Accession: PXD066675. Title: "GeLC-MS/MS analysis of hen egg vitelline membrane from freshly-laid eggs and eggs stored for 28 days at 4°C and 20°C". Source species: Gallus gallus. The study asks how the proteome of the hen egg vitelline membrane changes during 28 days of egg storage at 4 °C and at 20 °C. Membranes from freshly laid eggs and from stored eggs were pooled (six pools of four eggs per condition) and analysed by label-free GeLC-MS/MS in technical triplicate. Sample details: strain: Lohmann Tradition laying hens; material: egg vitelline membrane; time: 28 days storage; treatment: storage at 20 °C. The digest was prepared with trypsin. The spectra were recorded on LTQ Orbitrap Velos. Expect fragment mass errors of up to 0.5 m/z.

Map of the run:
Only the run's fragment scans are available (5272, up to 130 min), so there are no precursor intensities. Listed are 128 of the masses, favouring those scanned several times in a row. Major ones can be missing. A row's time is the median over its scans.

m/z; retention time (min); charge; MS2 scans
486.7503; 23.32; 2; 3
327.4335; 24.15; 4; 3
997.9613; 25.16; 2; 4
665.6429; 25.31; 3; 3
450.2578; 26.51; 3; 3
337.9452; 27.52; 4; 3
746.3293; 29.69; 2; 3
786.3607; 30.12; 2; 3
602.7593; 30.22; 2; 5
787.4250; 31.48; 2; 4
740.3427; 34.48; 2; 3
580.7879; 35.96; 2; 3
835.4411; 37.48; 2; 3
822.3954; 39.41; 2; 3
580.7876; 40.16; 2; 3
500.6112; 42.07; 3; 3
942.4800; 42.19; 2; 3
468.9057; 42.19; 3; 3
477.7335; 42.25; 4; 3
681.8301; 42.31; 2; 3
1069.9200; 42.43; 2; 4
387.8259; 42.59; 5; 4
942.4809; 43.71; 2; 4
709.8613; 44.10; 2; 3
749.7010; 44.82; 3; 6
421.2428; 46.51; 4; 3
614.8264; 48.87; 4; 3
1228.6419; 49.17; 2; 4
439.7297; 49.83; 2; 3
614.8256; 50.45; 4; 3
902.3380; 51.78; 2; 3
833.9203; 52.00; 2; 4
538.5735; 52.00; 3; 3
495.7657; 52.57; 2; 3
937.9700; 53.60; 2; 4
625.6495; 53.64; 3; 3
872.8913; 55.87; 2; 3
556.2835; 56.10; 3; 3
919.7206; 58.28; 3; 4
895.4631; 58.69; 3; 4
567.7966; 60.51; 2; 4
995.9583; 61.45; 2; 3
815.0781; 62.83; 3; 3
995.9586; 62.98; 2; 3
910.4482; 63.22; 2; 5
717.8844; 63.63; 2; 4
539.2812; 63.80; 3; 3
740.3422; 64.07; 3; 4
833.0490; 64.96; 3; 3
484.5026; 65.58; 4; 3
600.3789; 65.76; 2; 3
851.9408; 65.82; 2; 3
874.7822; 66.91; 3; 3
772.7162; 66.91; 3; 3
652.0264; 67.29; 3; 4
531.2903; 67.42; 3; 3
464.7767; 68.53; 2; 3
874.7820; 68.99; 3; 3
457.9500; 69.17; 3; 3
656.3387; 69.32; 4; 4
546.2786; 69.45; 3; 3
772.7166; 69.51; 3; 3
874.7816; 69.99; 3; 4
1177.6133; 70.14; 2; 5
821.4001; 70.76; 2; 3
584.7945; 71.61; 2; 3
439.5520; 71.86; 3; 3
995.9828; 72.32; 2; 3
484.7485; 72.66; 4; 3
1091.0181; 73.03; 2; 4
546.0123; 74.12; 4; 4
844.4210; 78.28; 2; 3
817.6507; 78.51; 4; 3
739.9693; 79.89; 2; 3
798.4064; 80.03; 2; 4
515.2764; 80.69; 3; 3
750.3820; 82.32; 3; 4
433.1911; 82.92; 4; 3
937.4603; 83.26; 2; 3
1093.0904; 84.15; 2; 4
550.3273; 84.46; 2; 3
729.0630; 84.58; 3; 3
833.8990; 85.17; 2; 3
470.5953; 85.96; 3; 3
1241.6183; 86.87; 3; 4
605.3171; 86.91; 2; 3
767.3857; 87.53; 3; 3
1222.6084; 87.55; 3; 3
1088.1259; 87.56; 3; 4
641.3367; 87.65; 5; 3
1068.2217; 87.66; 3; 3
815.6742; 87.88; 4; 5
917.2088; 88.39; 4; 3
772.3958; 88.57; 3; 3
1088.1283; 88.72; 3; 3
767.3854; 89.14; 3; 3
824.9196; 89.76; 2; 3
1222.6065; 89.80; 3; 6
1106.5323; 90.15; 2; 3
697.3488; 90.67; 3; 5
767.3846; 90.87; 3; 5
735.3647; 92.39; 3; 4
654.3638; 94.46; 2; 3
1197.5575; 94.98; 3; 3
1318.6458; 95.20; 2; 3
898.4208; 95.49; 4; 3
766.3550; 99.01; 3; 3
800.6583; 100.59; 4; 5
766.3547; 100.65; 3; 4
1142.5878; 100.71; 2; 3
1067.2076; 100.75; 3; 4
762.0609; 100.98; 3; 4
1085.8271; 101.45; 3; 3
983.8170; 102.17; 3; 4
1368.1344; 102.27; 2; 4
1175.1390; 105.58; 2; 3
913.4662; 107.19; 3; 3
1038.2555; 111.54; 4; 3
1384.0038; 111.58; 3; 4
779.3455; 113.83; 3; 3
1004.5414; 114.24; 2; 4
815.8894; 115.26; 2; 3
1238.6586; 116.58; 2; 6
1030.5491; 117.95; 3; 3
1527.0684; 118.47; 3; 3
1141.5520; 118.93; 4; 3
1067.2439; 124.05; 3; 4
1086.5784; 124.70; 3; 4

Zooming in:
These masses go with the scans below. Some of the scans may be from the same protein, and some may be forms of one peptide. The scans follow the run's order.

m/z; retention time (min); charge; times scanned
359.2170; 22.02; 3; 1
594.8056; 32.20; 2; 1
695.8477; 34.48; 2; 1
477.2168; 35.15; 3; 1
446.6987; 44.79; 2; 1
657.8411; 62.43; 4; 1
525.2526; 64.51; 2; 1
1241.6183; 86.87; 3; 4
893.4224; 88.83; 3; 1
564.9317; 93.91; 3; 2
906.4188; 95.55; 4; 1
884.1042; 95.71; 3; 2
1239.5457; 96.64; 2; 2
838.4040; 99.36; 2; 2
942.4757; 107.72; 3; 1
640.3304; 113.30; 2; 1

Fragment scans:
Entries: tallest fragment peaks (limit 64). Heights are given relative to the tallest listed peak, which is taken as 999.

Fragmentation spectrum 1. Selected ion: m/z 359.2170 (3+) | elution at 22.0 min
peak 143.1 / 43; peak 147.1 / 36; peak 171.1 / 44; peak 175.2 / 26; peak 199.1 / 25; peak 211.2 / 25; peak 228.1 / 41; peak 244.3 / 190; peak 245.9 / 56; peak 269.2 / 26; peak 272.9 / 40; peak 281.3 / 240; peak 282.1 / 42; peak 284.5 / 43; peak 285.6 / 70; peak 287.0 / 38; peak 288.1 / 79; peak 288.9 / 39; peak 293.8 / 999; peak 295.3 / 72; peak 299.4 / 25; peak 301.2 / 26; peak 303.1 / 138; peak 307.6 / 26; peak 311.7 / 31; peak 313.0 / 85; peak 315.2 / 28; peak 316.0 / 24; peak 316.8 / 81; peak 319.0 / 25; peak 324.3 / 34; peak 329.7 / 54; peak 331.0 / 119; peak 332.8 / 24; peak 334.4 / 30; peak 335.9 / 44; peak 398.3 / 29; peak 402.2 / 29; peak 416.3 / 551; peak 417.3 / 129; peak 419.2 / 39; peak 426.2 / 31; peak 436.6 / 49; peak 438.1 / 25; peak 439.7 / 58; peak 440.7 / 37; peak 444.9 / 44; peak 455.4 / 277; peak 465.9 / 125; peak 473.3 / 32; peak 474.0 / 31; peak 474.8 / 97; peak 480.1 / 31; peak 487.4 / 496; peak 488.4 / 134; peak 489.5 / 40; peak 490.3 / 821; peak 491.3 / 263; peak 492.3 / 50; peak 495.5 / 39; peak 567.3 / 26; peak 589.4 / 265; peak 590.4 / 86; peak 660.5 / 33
What each peak is: y1 = 147.1; y2 = 303.1; y3 = 416.3; y4 = 487.4; y4++ = 244.3; y5++ = 293.8; b2 = 228.1; b4 = 490.3; b5 = 589.4; b6 = 660.5; b6++ = 331.0; y3-H2O = 398.3; y3 M+1 = 417.3; y4 M+1 = 488.4; b4 M+1 = 491.3; b5 M+1 = 590.4
Top hit: ARFDVALRK (0.99)
Source protein: Long intergenic non-protein coding RNA 954 (LINC00954, A0A8V0XAA5)

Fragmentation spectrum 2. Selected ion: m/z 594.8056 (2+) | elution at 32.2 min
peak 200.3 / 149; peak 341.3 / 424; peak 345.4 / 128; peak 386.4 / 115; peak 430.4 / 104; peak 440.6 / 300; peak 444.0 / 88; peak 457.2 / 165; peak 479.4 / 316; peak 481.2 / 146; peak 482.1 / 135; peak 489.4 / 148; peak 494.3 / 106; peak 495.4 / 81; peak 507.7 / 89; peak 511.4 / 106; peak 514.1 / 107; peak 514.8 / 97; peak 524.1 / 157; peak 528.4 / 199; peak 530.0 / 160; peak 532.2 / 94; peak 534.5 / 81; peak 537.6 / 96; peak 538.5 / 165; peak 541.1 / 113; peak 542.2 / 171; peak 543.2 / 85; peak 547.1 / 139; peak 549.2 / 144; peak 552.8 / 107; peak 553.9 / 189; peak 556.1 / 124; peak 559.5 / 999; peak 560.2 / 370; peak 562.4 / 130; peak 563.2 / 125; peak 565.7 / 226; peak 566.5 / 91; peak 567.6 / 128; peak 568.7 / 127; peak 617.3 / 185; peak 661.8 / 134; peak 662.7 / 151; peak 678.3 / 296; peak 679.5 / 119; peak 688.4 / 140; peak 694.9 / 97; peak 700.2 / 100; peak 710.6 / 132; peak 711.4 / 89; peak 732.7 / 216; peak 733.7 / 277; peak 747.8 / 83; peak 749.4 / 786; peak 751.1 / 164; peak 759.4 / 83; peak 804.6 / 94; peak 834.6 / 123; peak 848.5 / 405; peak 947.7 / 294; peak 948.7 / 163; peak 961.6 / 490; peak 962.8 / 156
What each peak is: y4 = 479.4; y6 = 678.3; y7 = 749.4; y8 = 848.5; y9 = 961.6; b3 = 341.3; b4 = 440.6; b5 = 511.4; b7 = 710.6; b5-NH3 = 494.3; a2 = 200.3; y9 M+1 = 962.8
Top hit: NILVAAQGDC[Carbamidomethyl]K (0.98)
Source protein: Agrin (AGRN, P31696)

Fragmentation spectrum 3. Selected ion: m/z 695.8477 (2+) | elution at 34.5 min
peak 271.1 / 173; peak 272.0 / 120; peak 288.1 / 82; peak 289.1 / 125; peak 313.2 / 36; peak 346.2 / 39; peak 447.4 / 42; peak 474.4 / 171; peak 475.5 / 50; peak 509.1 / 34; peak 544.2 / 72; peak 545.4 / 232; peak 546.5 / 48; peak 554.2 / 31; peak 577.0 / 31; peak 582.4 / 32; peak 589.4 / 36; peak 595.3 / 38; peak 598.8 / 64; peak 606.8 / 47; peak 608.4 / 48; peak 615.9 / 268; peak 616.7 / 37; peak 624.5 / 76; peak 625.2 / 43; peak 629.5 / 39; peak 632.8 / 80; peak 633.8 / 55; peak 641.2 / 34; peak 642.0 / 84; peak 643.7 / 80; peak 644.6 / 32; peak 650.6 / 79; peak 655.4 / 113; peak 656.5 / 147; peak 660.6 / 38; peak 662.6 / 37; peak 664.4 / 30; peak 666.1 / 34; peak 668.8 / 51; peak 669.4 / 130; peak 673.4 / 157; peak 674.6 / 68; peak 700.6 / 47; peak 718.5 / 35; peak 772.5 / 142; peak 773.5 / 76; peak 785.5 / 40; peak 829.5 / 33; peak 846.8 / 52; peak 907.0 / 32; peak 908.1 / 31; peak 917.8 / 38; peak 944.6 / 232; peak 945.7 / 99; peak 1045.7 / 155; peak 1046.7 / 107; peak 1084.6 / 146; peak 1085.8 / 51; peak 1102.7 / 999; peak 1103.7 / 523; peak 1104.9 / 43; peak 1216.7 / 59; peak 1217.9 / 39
What each peak is: y2 = 288.1; y3 = 474.4; y4 = 545.4; y5 = 673.4; y6 = 772.5; y7 = 944.6; y8 = 1045.7; y9 = 1102.7; y10++ = 615.9; b2 = 289.1; b3 = 346.2; b4 = 447.4; b6 = 718.5; b10 = 1216.7; y5-H2O = 655.4; y5-NH3 = 656.5; y9-H2O = 1084.6; b2-H2O = 271.1; b7-NH3 = 829.5; y3 M+1 = 475.5; y4 M+1 = 546.5; y5 M+1 = 674.6; y6 M+1 = 773.5; y7 M+1 = 945.7; y8 M+1 = 1046.7; y9 M+1 = 1103.7
Top hit: C[Carbamidomethyl]KGTD[Carbamidomethyl]VQAWIR (0.90)
Source protein: Lysozyme C (LYZ, P00698)

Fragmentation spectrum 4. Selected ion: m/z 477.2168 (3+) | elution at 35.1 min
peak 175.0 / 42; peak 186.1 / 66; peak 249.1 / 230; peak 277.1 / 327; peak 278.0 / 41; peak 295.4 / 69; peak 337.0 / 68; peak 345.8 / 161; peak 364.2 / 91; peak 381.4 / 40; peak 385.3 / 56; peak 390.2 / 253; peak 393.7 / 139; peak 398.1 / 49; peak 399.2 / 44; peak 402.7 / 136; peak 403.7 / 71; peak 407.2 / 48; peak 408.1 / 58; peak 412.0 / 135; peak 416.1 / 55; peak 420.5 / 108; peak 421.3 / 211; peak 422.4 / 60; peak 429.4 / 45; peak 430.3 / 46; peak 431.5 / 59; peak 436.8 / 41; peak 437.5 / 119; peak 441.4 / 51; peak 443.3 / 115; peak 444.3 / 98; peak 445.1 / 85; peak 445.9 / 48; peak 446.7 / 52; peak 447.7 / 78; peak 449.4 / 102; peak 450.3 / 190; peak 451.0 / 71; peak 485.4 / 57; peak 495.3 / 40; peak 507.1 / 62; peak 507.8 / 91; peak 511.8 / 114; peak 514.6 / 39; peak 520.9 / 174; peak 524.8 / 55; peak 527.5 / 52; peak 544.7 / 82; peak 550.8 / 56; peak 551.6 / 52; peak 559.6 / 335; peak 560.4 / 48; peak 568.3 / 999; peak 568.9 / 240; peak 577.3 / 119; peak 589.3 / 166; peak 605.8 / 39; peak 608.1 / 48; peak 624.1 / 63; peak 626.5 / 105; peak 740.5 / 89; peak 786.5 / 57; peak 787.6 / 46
What each peak is: y1 = 175.0; y3 = 390.2; y5 = 589.3; y6++ = 345.8; y7++ = 402.7; y10++ = 577.3; b2 = 277.1; b3 = 364.2; b7++ = 421.3; b9++ = 520.9; y4-H2O = 443.3; y10-H2O++ = 568.3; b9-H2O++ = 511.8; a2 = 249.1
Top hit: FESN[Deamidated]FNTQATNR (0.85) / FESNFN[Deamidated]TQATNR (0.10)
Source protein: Lysozyme C (LYZ, P00698)

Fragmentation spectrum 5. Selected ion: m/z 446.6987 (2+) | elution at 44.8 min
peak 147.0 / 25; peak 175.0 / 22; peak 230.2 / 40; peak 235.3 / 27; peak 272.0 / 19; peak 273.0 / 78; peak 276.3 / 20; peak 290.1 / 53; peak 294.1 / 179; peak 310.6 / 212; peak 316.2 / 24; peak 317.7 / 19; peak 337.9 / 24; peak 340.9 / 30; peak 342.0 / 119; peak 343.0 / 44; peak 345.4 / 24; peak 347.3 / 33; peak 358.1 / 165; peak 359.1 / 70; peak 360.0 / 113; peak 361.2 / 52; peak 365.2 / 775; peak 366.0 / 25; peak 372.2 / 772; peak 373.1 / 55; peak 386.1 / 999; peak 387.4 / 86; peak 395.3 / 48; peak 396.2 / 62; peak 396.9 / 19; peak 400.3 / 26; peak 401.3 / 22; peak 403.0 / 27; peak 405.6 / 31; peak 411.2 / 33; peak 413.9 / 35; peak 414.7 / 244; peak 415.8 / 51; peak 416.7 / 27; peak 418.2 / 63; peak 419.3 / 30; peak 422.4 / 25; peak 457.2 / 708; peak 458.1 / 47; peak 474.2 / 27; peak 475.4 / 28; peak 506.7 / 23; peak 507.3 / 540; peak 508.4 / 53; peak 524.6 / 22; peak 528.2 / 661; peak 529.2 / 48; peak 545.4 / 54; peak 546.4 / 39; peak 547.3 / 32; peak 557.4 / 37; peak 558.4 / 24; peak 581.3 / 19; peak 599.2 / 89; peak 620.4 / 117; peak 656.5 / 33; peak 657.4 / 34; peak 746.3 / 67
What each peak is: y2 = 294.1; y3 = 365.2; y5 = 507.3; y6 = 620.4; y6++ = 310.6; b2 = 273.0; b3 = 386.1; b4 = 457.2; b5 = 528.2; b6 = 599.2; b7 = 746.3; b6-H2O = 581.3; a3 = 358.1; y3 M+1 = 366.0; b4 M+1 = 458.1; y5 M+1 = 508.4; b5 M+1 = 529.2
Top hit: C[Pyro-carbamidomethyl]ELAAAM[Oxidation]K (0.70)
Source protein: Lysozyme C (LYZ, P00698), if the peptide is right

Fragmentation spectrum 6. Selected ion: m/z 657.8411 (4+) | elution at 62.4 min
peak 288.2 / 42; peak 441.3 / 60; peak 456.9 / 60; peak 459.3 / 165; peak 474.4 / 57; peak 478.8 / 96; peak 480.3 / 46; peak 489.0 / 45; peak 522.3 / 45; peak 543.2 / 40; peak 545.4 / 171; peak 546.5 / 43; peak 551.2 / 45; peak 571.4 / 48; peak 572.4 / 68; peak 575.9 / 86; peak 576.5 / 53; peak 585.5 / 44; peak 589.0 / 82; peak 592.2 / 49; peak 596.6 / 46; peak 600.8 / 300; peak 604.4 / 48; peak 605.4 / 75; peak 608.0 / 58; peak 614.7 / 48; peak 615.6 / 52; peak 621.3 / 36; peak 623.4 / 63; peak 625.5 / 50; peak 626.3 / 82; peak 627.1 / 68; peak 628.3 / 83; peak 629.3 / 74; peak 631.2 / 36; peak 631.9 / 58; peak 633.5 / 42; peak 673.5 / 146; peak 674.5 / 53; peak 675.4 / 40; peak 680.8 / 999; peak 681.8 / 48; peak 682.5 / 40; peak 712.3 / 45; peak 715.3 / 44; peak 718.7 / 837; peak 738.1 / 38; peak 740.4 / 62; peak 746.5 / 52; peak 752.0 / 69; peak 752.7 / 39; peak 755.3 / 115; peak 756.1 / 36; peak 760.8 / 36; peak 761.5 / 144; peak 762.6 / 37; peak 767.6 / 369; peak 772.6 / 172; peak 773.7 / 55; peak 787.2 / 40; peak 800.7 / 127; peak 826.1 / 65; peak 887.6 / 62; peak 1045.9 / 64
What each peak is: y5 = 571.4; y6 = 628.3; y8 = 772.6; y10++ = 478.8; y13++ = 626.3; y15++ = 718.7; y17++ = 826.1; y18+++ = 589.0; b4-H2O = 459.3; b5-H2O = 572.4; y21+++ or b13-H2O++ = 680.8; y8 M+1 = 773.7
Top hit: ETVM[Oxidation]LGAFISKPSASHPSGSGTVVPR (0.90)
Source protein: Long intergenic non-protein coding RNA 954 (LINC00954, A0A8V0XAA5)

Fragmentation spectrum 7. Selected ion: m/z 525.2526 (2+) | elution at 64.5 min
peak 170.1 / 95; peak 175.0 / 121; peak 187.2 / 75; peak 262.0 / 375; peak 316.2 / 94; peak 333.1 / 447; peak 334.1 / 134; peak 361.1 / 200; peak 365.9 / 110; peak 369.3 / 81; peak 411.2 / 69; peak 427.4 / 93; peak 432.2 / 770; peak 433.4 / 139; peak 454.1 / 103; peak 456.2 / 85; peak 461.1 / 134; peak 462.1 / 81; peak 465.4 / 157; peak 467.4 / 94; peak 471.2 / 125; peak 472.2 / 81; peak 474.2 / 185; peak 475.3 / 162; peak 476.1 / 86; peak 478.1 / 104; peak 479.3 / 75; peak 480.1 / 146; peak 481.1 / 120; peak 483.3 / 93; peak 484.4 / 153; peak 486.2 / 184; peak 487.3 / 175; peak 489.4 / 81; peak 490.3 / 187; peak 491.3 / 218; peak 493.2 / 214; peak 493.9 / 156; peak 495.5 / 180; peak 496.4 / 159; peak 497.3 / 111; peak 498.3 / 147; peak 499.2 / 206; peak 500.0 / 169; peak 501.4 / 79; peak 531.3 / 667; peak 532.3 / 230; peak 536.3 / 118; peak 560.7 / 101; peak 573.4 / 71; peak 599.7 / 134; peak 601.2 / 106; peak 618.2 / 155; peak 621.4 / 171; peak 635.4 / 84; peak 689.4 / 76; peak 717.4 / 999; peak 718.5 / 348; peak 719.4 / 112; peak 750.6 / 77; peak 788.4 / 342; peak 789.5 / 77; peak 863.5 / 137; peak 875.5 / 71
What each peak is: y1 = 175.0; y2 = 361.1; y3 = 432.2; y4 = 531.3; y5 = 717.4; y6 = 788.4; b2 = 262.0; b3 = 333.1; b5 = 618.2; b6 = 689.4; b7 = 875.5; b5-NH3 = 601.2; y4 M+1 = 532.3; y5 M+1 = 718.5; y6 M+1 = 789.5
Top hit: M[Oxidation]NAWVAWR (0.99)
Source protein: Lysozyme C (LYZ, P00698)

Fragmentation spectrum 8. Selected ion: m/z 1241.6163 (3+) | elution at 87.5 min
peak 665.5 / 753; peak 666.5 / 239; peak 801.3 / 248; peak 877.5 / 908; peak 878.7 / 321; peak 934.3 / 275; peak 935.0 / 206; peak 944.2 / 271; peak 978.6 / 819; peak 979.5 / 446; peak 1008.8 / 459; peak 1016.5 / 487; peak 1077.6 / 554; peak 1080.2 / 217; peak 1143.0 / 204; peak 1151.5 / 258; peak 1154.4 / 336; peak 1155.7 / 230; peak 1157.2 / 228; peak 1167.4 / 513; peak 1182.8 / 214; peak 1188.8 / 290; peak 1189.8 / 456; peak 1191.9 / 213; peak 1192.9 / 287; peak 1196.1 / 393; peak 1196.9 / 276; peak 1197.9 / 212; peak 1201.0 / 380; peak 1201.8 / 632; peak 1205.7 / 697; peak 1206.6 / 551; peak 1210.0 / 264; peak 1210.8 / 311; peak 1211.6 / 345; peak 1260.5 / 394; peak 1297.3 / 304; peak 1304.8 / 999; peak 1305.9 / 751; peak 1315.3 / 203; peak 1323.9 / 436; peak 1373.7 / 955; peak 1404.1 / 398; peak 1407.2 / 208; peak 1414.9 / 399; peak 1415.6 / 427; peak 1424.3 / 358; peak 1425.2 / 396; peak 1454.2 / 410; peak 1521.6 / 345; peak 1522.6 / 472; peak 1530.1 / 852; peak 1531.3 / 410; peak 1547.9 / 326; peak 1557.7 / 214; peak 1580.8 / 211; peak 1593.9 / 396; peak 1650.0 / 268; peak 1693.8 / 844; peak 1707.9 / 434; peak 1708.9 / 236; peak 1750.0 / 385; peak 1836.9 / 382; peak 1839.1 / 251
What each peak is: -
Top hit: none found

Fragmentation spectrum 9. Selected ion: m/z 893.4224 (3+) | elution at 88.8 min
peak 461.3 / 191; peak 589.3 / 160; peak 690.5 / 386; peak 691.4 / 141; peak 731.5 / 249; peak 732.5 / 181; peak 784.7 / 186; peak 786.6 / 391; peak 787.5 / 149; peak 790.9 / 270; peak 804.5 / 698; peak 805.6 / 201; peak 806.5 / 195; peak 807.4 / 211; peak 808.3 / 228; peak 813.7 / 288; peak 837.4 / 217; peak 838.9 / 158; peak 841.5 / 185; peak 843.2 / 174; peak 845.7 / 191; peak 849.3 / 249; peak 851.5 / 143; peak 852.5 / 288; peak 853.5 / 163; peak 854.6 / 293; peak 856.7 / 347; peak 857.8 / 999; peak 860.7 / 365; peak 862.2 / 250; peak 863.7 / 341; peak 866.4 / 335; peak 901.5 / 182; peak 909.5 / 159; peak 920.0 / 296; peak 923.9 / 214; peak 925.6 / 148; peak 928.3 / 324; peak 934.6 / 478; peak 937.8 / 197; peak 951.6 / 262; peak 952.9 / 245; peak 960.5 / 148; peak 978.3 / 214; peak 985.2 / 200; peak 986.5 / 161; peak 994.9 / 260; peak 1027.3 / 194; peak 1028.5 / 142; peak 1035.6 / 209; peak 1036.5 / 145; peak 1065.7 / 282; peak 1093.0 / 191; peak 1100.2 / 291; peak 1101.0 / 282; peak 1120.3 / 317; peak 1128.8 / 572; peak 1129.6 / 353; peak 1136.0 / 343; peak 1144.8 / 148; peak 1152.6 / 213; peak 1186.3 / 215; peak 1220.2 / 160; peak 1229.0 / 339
What each peak is: y4 = 461.3; y5 = 589.3; y6 = 690.5; y7 = 804.5; y8 = 951.6; y9 = 1065.7; y10 = 1152.6; y16++ = 901.5; y21++ = 1186.3; b15++ = 807.4; y6 M+1 = 691.4; y7 M+1 = 805.6
Top hit: GYSLGNWVCAAKFESNFNTQATNR (0.99)
Source protein: Lysozyme C (LYZ, P00698)

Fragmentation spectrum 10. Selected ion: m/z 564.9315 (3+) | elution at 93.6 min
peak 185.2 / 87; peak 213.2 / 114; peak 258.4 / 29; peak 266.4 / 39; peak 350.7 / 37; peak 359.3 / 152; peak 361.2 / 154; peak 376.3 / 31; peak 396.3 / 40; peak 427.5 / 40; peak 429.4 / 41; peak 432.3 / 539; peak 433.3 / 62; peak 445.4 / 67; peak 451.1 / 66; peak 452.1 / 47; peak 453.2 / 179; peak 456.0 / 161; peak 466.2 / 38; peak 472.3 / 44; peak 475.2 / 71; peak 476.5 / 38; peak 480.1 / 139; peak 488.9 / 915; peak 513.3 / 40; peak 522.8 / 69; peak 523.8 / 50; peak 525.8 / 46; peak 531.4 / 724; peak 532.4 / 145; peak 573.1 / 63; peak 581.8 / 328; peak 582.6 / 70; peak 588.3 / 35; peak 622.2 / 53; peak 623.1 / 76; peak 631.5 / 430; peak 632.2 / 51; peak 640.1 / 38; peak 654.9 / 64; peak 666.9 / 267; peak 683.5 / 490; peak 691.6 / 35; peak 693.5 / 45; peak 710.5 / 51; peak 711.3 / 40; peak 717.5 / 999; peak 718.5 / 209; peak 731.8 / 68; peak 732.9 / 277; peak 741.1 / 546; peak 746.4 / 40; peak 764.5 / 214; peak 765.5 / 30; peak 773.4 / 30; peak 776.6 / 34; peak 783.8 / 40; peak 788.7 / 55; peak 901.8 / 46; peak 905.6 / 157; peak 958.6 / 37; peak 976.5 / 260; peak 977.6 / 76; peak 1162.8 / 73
Compared with scan 7, the neutral mass is about 643.28 Da heavier. Shared peaks include that scan's y2, y3, y4 and y5. Shifted by that mass: that scan's b2 to 905.6 (b9 here), b3 to 976.5 (b10 here).
What each peak is: y2 = 361.2; y3 = 432.3; y4 = 531.4; y4++ = 266.4; y5 = 717.5; y5++ = 359.3; y11++ = 640.1; y13++ = 741.1; b2 = 213.2; b5 = 472.3; b8++ = 396.3; b9 = 905.6; b9++ = 453.2; b10 = 976.5; b10++ = 488.9; b11++ = 581.8; b12++ = 631.5; b13++ = 666.9; b8-H2O = 773.4; a2 = 185.2; y3 M+1 = 433.3; y4 M+1 = 532.4; y5 M+1 = 718.5; b10 M+1 = 977.6
Top hit: IVSDGN[Deamidated]GM[Oxidation]NAWVAWR (0.75) / IVSDGNGM[Oxidation]N[Deamidated]AWVAWR (0.25)
Source protein: Lysozyme C (LYZ, P00698)

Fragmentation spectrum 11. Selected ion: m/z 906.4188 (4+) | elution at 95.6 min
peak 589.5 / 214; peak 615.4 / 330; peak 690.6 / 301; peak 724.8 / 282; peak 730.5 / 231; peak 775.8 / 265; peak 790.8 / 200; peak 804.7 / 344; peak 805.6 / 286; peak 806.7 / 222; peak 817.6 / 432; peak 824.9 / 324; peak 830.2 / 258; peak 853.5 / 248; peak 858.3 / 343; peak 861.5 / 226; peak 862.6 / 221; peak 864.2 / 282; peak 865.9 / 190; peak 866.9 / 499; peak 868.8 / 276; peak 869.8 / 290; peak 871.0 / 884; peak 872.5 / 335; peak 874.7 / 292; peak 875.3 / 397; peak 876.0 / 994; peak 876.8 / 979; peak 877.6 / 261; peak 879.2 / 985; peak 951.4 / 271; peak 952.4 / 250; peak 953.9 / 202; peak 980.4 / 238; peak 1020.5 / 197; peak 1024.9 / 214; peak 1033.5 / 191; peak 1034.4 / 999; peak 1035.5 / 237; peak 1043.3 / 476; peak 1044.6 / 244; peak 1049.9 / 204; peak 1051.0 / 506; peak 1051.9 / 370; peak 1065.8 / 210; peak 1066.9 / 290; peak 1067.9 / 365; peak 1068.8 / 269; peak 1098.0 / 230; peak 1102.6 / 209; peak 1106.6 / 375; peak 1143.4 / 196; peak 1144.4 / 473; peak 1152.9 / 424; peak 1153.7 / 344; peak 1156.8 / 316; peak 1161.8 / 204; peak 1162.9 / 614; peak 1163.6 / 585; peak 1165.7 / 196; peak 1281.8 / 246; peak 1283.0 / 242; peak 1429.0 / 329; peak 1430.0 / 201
What each peak is: -
Top hit: unassigned

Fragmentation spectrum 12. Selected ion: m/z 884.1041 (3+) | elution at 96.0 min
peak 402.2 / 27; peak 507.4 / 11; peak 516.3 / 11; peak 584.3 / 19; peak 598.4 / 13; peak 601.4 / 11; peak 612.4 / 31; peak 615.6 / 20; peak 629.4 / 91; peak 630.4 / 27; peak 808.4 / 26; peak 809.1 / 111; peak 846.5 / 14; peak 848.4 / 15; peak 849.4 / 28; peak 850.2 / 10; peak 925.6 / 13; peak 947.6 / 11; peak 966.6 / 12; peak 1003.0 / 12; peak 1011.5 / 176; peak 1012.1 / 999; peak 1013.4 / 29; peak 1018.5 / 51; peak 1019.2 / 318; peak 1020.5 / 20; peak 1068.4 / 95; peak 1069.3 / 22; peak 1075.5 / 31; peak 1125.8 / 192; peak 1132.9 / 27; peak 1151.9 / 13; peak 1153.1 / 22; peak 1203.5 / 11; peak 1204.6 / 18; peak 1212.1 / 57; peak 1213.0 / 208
What each peak is: y19++ = 1018.5; y20++ = 1075.5; y22++ = 1212.1; y22+++ = 808.4; b21++ = 1153.1
Top hit: NLC[Carbamidomethyl]NIPC[Propionamide]SALLSSDITASVNC[Carbamidomethyl]AKK (0.25)
Source protein: Lysozyme C (LYZ, P00698), if the peptide is right

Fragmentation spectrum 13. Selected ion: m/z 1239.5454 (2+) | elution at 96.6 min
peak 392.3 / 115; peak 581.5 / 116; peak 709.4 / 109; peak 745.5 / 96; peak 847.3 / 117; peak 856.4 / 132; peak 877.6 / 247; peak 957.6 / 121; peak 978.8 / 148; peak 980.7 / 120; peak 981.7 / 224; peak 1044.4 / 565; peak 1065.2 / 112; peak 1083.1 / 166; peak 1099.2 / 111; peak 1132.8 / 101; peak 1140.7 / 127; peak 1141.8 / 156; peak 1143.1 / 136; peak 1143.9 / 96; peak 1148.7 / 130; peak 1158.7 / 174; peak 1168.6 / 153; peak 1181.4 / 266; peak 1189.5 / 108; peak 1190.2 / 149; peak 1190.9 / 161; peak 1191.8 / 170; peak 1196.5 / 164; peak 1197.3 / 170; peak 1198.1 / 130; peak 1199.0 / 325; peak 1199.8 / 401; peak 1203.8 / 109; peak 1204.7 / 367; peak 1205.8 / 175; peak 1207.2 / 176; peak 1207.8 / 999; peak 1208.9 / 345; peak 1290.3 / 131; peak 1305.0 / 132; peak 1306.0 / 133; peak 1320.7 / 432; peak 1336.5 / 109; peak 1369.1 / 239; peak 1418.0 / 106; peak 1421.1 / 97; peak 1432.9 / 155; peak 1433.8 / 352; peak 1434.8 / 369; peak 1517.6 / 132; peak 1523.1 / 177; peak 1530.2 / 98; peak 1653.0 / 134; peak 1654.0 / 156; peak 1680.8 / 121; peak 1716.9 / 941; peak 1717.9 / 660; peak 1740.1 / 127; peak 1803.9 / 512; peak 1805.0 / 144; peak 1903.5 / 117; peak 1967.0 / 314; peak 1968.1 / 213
What each peak is: y3 = 392.3; y6 = 709.4; y7 = 856.4; y8 = 957.6; y9 = 1044.4; y11 = 1320.7; y12 = 1433.8; y15 = 1716.9; y16 = 1803.9; y17 = 1967.0; b11 = 1158.7; b13 = 1434.8; y10-H2O = 1189.5; b7-NH3 = 745.5; b11-H2O = 1140.7; b11-NH3 = 1141.8; y15 M+1 = 1717.9; y16 M+1 = 1805.0; y17 M+1 = 1968.1
Top hit: IGNNIYSPGELIYSTM[Oxidation]DSDGC[Carbamidomethyl]R (0.99)
Source protein: Mucin-5AC (A0A8V1A049)

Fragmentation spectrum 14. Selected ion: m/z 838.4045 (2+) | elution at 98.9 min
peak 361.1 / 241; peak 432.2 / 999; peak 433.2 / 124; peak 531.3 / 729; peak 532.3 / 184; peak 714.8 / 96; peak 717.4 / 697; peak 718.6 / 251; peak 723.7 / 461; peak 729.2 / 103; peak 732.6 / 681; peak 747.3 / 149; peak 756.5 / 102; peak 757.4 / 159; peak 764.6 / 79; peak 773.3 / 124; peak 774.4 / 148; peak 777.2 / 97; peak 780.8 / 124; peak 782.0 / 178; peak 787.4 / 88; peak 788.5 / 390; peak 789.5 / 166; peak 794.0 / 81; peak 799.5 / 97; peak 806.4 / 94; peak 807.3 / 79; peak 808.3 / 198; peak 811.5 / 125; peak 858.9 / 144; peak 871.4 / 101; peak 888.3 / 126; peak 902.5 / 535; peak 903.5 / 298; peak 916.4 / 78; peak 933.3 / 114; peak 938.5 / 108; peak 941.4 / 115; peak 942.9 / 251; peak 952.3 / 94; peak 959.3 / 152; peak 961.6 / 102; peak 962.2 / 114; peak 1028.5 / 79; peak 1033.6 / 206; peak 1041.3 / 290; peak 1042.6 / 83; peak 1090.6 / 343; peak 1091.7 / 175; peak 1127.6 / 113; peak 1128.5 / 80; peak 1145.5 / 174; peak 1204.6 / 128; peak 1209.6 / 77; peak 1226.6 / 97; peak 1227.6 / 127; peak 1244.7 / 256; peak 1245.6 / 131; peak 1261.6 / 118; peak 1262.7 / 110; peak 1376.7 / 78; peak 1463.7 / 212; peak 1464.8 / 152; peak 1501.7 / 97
Compared with scan 7, the neutral mass is about 626.30 Da heavier. Shared peaks include scan 7's y2, y3, y4, y5 and y6. Shifted by that mass: that scan's b2 to 888.3 (b9 here), b3 to 959.3 (b10 here), b5 to 1244.7 (b12 here), b7 to 1501.7 (b14 here).
What each peak is: y2 = 361.1; y3 = 432.2; y4 = 531.3; y5 = 717.4; y6 = 788.5; y7 = 902.5; y8 = 1033.6; y9 = 1090.6; y10 = 1204.6; y11 = 1261.6; y12 = 1376.7; y13 = 1463.7; y13++ = 732.6; y14++ = 782.0; b8 = 774.4; b9 = 888.3; b10 = 959.3; b11 = 1145.5; b12 = 1244.7; b14 = 1501.7; b8-H2O = 756.5; b8-NH3 = 757.4; b9-NH3 = 871.4; b10-H2O = 941.4; b11-H2O = 1127.6; b12-H2O = 1226.6; b12-NH3 = 1227.6; y3 M+1 = 433.2; y4 M+1 = 532.3; y5 M+1 = 718.6; y6 M+1 = 789.5; y7 M+1 = 903.5; y9 M+1 = 1091.7; b12 M+1 = 1245.6; y11 M+1 = 1262.7; y13 M+1 = 1464.8
Top hit: IVSDGNGMNAWVAWR (0.99)
Source protein: Lysozyme C (LYZ, P00698)

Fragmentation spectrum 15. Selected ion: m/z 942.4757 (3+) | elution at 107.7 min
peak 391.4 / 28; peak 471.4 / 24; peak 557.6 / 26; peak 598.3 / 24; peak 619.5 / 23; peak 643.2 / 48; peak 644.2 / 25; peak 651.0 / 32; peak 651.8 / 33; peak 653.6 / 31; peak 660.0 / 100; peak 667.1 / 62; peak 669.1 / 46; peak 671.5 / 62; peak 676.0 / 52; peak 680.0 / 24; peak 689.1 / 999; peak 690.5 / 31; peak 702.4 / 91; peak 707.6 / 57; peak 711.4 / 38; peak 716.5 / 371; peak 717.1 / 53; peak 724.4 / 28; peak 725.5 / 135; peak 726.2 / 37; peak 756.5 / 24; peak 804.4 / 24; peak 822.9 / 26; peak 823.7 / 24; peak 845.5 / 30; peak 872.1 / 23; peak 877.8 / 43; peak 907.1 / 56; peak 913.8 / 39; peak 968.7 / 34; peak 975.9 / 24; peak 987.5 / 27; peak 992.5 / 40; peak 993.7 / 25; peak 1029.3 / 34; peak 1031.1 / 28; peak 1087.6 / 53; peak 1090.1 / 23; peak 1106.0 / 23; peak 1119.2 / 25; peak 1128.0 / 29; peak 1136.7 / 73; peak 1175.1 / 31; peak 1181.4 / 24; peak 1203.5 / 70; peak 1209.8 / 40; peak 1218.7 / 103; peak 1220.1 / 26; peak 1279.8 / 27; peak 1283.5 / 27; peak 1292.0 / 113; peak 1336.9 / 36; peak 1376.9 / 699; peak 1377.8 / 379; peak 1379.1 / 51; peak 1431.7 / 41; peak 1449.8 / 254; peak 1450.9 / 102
What each peak is: y3 = 391.4; y5 = 653.6; y11 = 1279.8; y12 = 1376.9; y12++ = 689.1; b4 = 471.4; b8 = 992.5; b12 = 1336.9; b12++ = 669.1; b13 = 1449.8; b13++ = 725.5; b21++ = 1136.7; b12-H2O++ = 660.0; b13-H2O++ = 716.5; a6 = 702.4; y23++ or b23++ = 1292.0; b8 M+1 = 993.7; y12 M+1 = 1377.8; b13 M+1 = 1450.9
Top hit: SRVQC[Carbamidomethyl]VFDVSGTLPPEEASLVYFPK (0.90)
Source protein: Olfactomedin-like protein 3 (OLFML3, Q25C36)

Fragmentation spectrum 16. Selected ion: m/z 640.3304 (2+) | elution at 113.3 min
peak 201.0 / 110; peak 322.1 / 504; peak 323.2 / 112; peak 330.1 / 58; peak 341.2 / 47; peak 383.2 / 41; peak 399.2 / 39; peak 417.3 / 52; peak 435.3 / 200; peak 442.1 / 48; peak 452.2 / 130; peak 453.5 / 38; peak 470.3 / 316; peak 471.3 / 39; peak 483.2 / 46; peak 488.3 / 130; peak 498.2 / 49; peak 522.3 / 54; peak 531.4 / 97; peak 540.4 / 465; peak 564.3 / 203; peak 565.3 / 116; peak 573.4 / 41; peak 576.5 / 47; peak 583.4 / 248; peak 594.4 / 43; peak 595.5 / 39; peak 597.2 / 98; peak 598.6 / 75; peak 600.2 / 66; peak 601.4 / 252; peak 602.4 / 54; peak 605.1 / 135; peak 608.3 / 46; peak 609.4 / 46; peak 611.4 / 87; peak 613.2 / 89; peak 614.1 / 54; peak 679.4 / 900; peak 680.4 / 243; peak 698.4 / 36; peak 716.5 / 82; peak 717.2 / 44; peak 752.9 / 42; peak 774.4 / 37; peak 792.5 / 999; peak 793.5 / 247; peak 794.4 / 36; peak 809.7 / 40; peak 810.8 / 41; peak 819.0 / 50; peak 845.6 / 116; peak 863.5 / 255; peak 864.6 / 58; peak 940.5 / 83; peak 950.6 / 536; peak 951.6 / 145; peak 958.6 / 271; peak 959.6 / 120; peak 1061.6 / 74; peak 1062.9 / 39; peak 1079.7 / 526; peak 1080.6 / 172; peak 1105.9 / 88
What each peak is: y2 = 322.1; y3 = 435.3; y4 = 564.3; y5 = 679.4; y6 = 792.5; y7 = 863.5; y8 = 950.6; y9 = 1079.7; y9++ = 540.4; b3 = 330.1; b5 = 488.3; b6 = 601.4; b7 = 716.5; b9 = 958.6; y6-H2O = 774.4; y9-H2O = 1061.6; y9-H2O++ = 531.4; b4-H2O = 399.2; b5-H2O = 470.3; b6-H2O = 583.4; b7-H2O = 698.4; b9-H2O = 940.5; a6 = 573.4; y7-H2O or b8 = 845.6; b5-H2O M+1 = 471.3; b6 M+1 = 602.4; y5 M+1 = 680.4; y6 M+1 = 793.5; y7 M+1 = 864.6; y8 M+1 = 951.6; b9 M+1 = 959.6; y9 M+1 = 1080.6
Top hit: SIESALDELFR (0.99)
Source protein: Agrin (AGRN, P31696)

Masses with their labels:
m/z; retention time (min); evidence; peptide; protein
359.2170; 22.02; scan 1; ARFDVALRK; Long intergenic non-protein coding RNA 954 (A0A8V0XAA5)
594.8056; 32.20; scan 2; NILVAAQGDC[Carbamidomethyl]K; AGRN
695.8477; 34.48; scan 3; C[Carbamidomethyl]KGTD[Carbamidomethyl]VQAWIR; LYZ
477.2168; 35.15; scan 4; FESN[Deamidated]FNTQATNR (site uncertain); LYZ
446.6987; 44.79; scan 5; C[Pyro-carbamidomethyl]ELAAAM[Oxidation]K (uncertain); LYZ, if the peptide is right
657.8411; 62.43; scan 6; ETVM[Oxidation]LGAFISKPSASHPSGSGTVVPR; Long intergenic non-protein coding RNA 954 (A0A8V0XAA5)
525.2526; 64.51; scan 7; M[Oxidation]NAWVAWR; LYZ
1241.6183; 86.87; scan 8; unassigned; -
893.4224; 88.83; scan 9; GYSLGNWVCAAKFESNFNTQATNR; LYZ
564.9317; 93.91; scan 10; IVSDGN[Deamidated]GM[Oxidation]NAWVAWR (site uncertain); LYZ
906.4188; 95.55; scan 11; unassigned; -
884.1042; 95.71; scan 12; NLC[Carbamidomethyl]NIPC[Propionamide]SALLSSDITASVNC[Carbamidomethyl]AKK (only a guess); LYZ, if the peptide is right
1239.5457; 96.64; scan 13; IGNNIYSPGELIYSTM[Oxidation]DSDGC[Carbamidomethyl]R; Mucin-5AC (A0A8V1A049)
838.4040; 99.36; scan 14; IVSDGNGMNAWVAWR; LYZ
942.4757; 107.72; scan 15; SRVQC[Carbamidomethyl]VFDVSGTLPPEEASLVYFPK; OLFML3
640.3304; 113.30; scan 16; SIESALDELFR; AGRN

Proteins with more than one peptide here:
- Scans 1 and 6: 2 peptides of Long intergenic non-protein coding RNA 954 (LINC00954, A0A8V0XAA5). These scans cover residues 572-580 and 703-728 of its 911 residues.
- Scans 2 and 16: 2 peptides of Agrin (AGRN, P31696). These scans cover residues 592-602 and 1182-1192 of its 2081 residues.
- Scans 3, 4, 7, 9, 10 and 14: 5 peptides of Lysozyme C (LYZ, P00698). These scans cover residues 40-63, 116-130 and 133-143 of its 147 residues. Scans 5 and 12 may belong here too.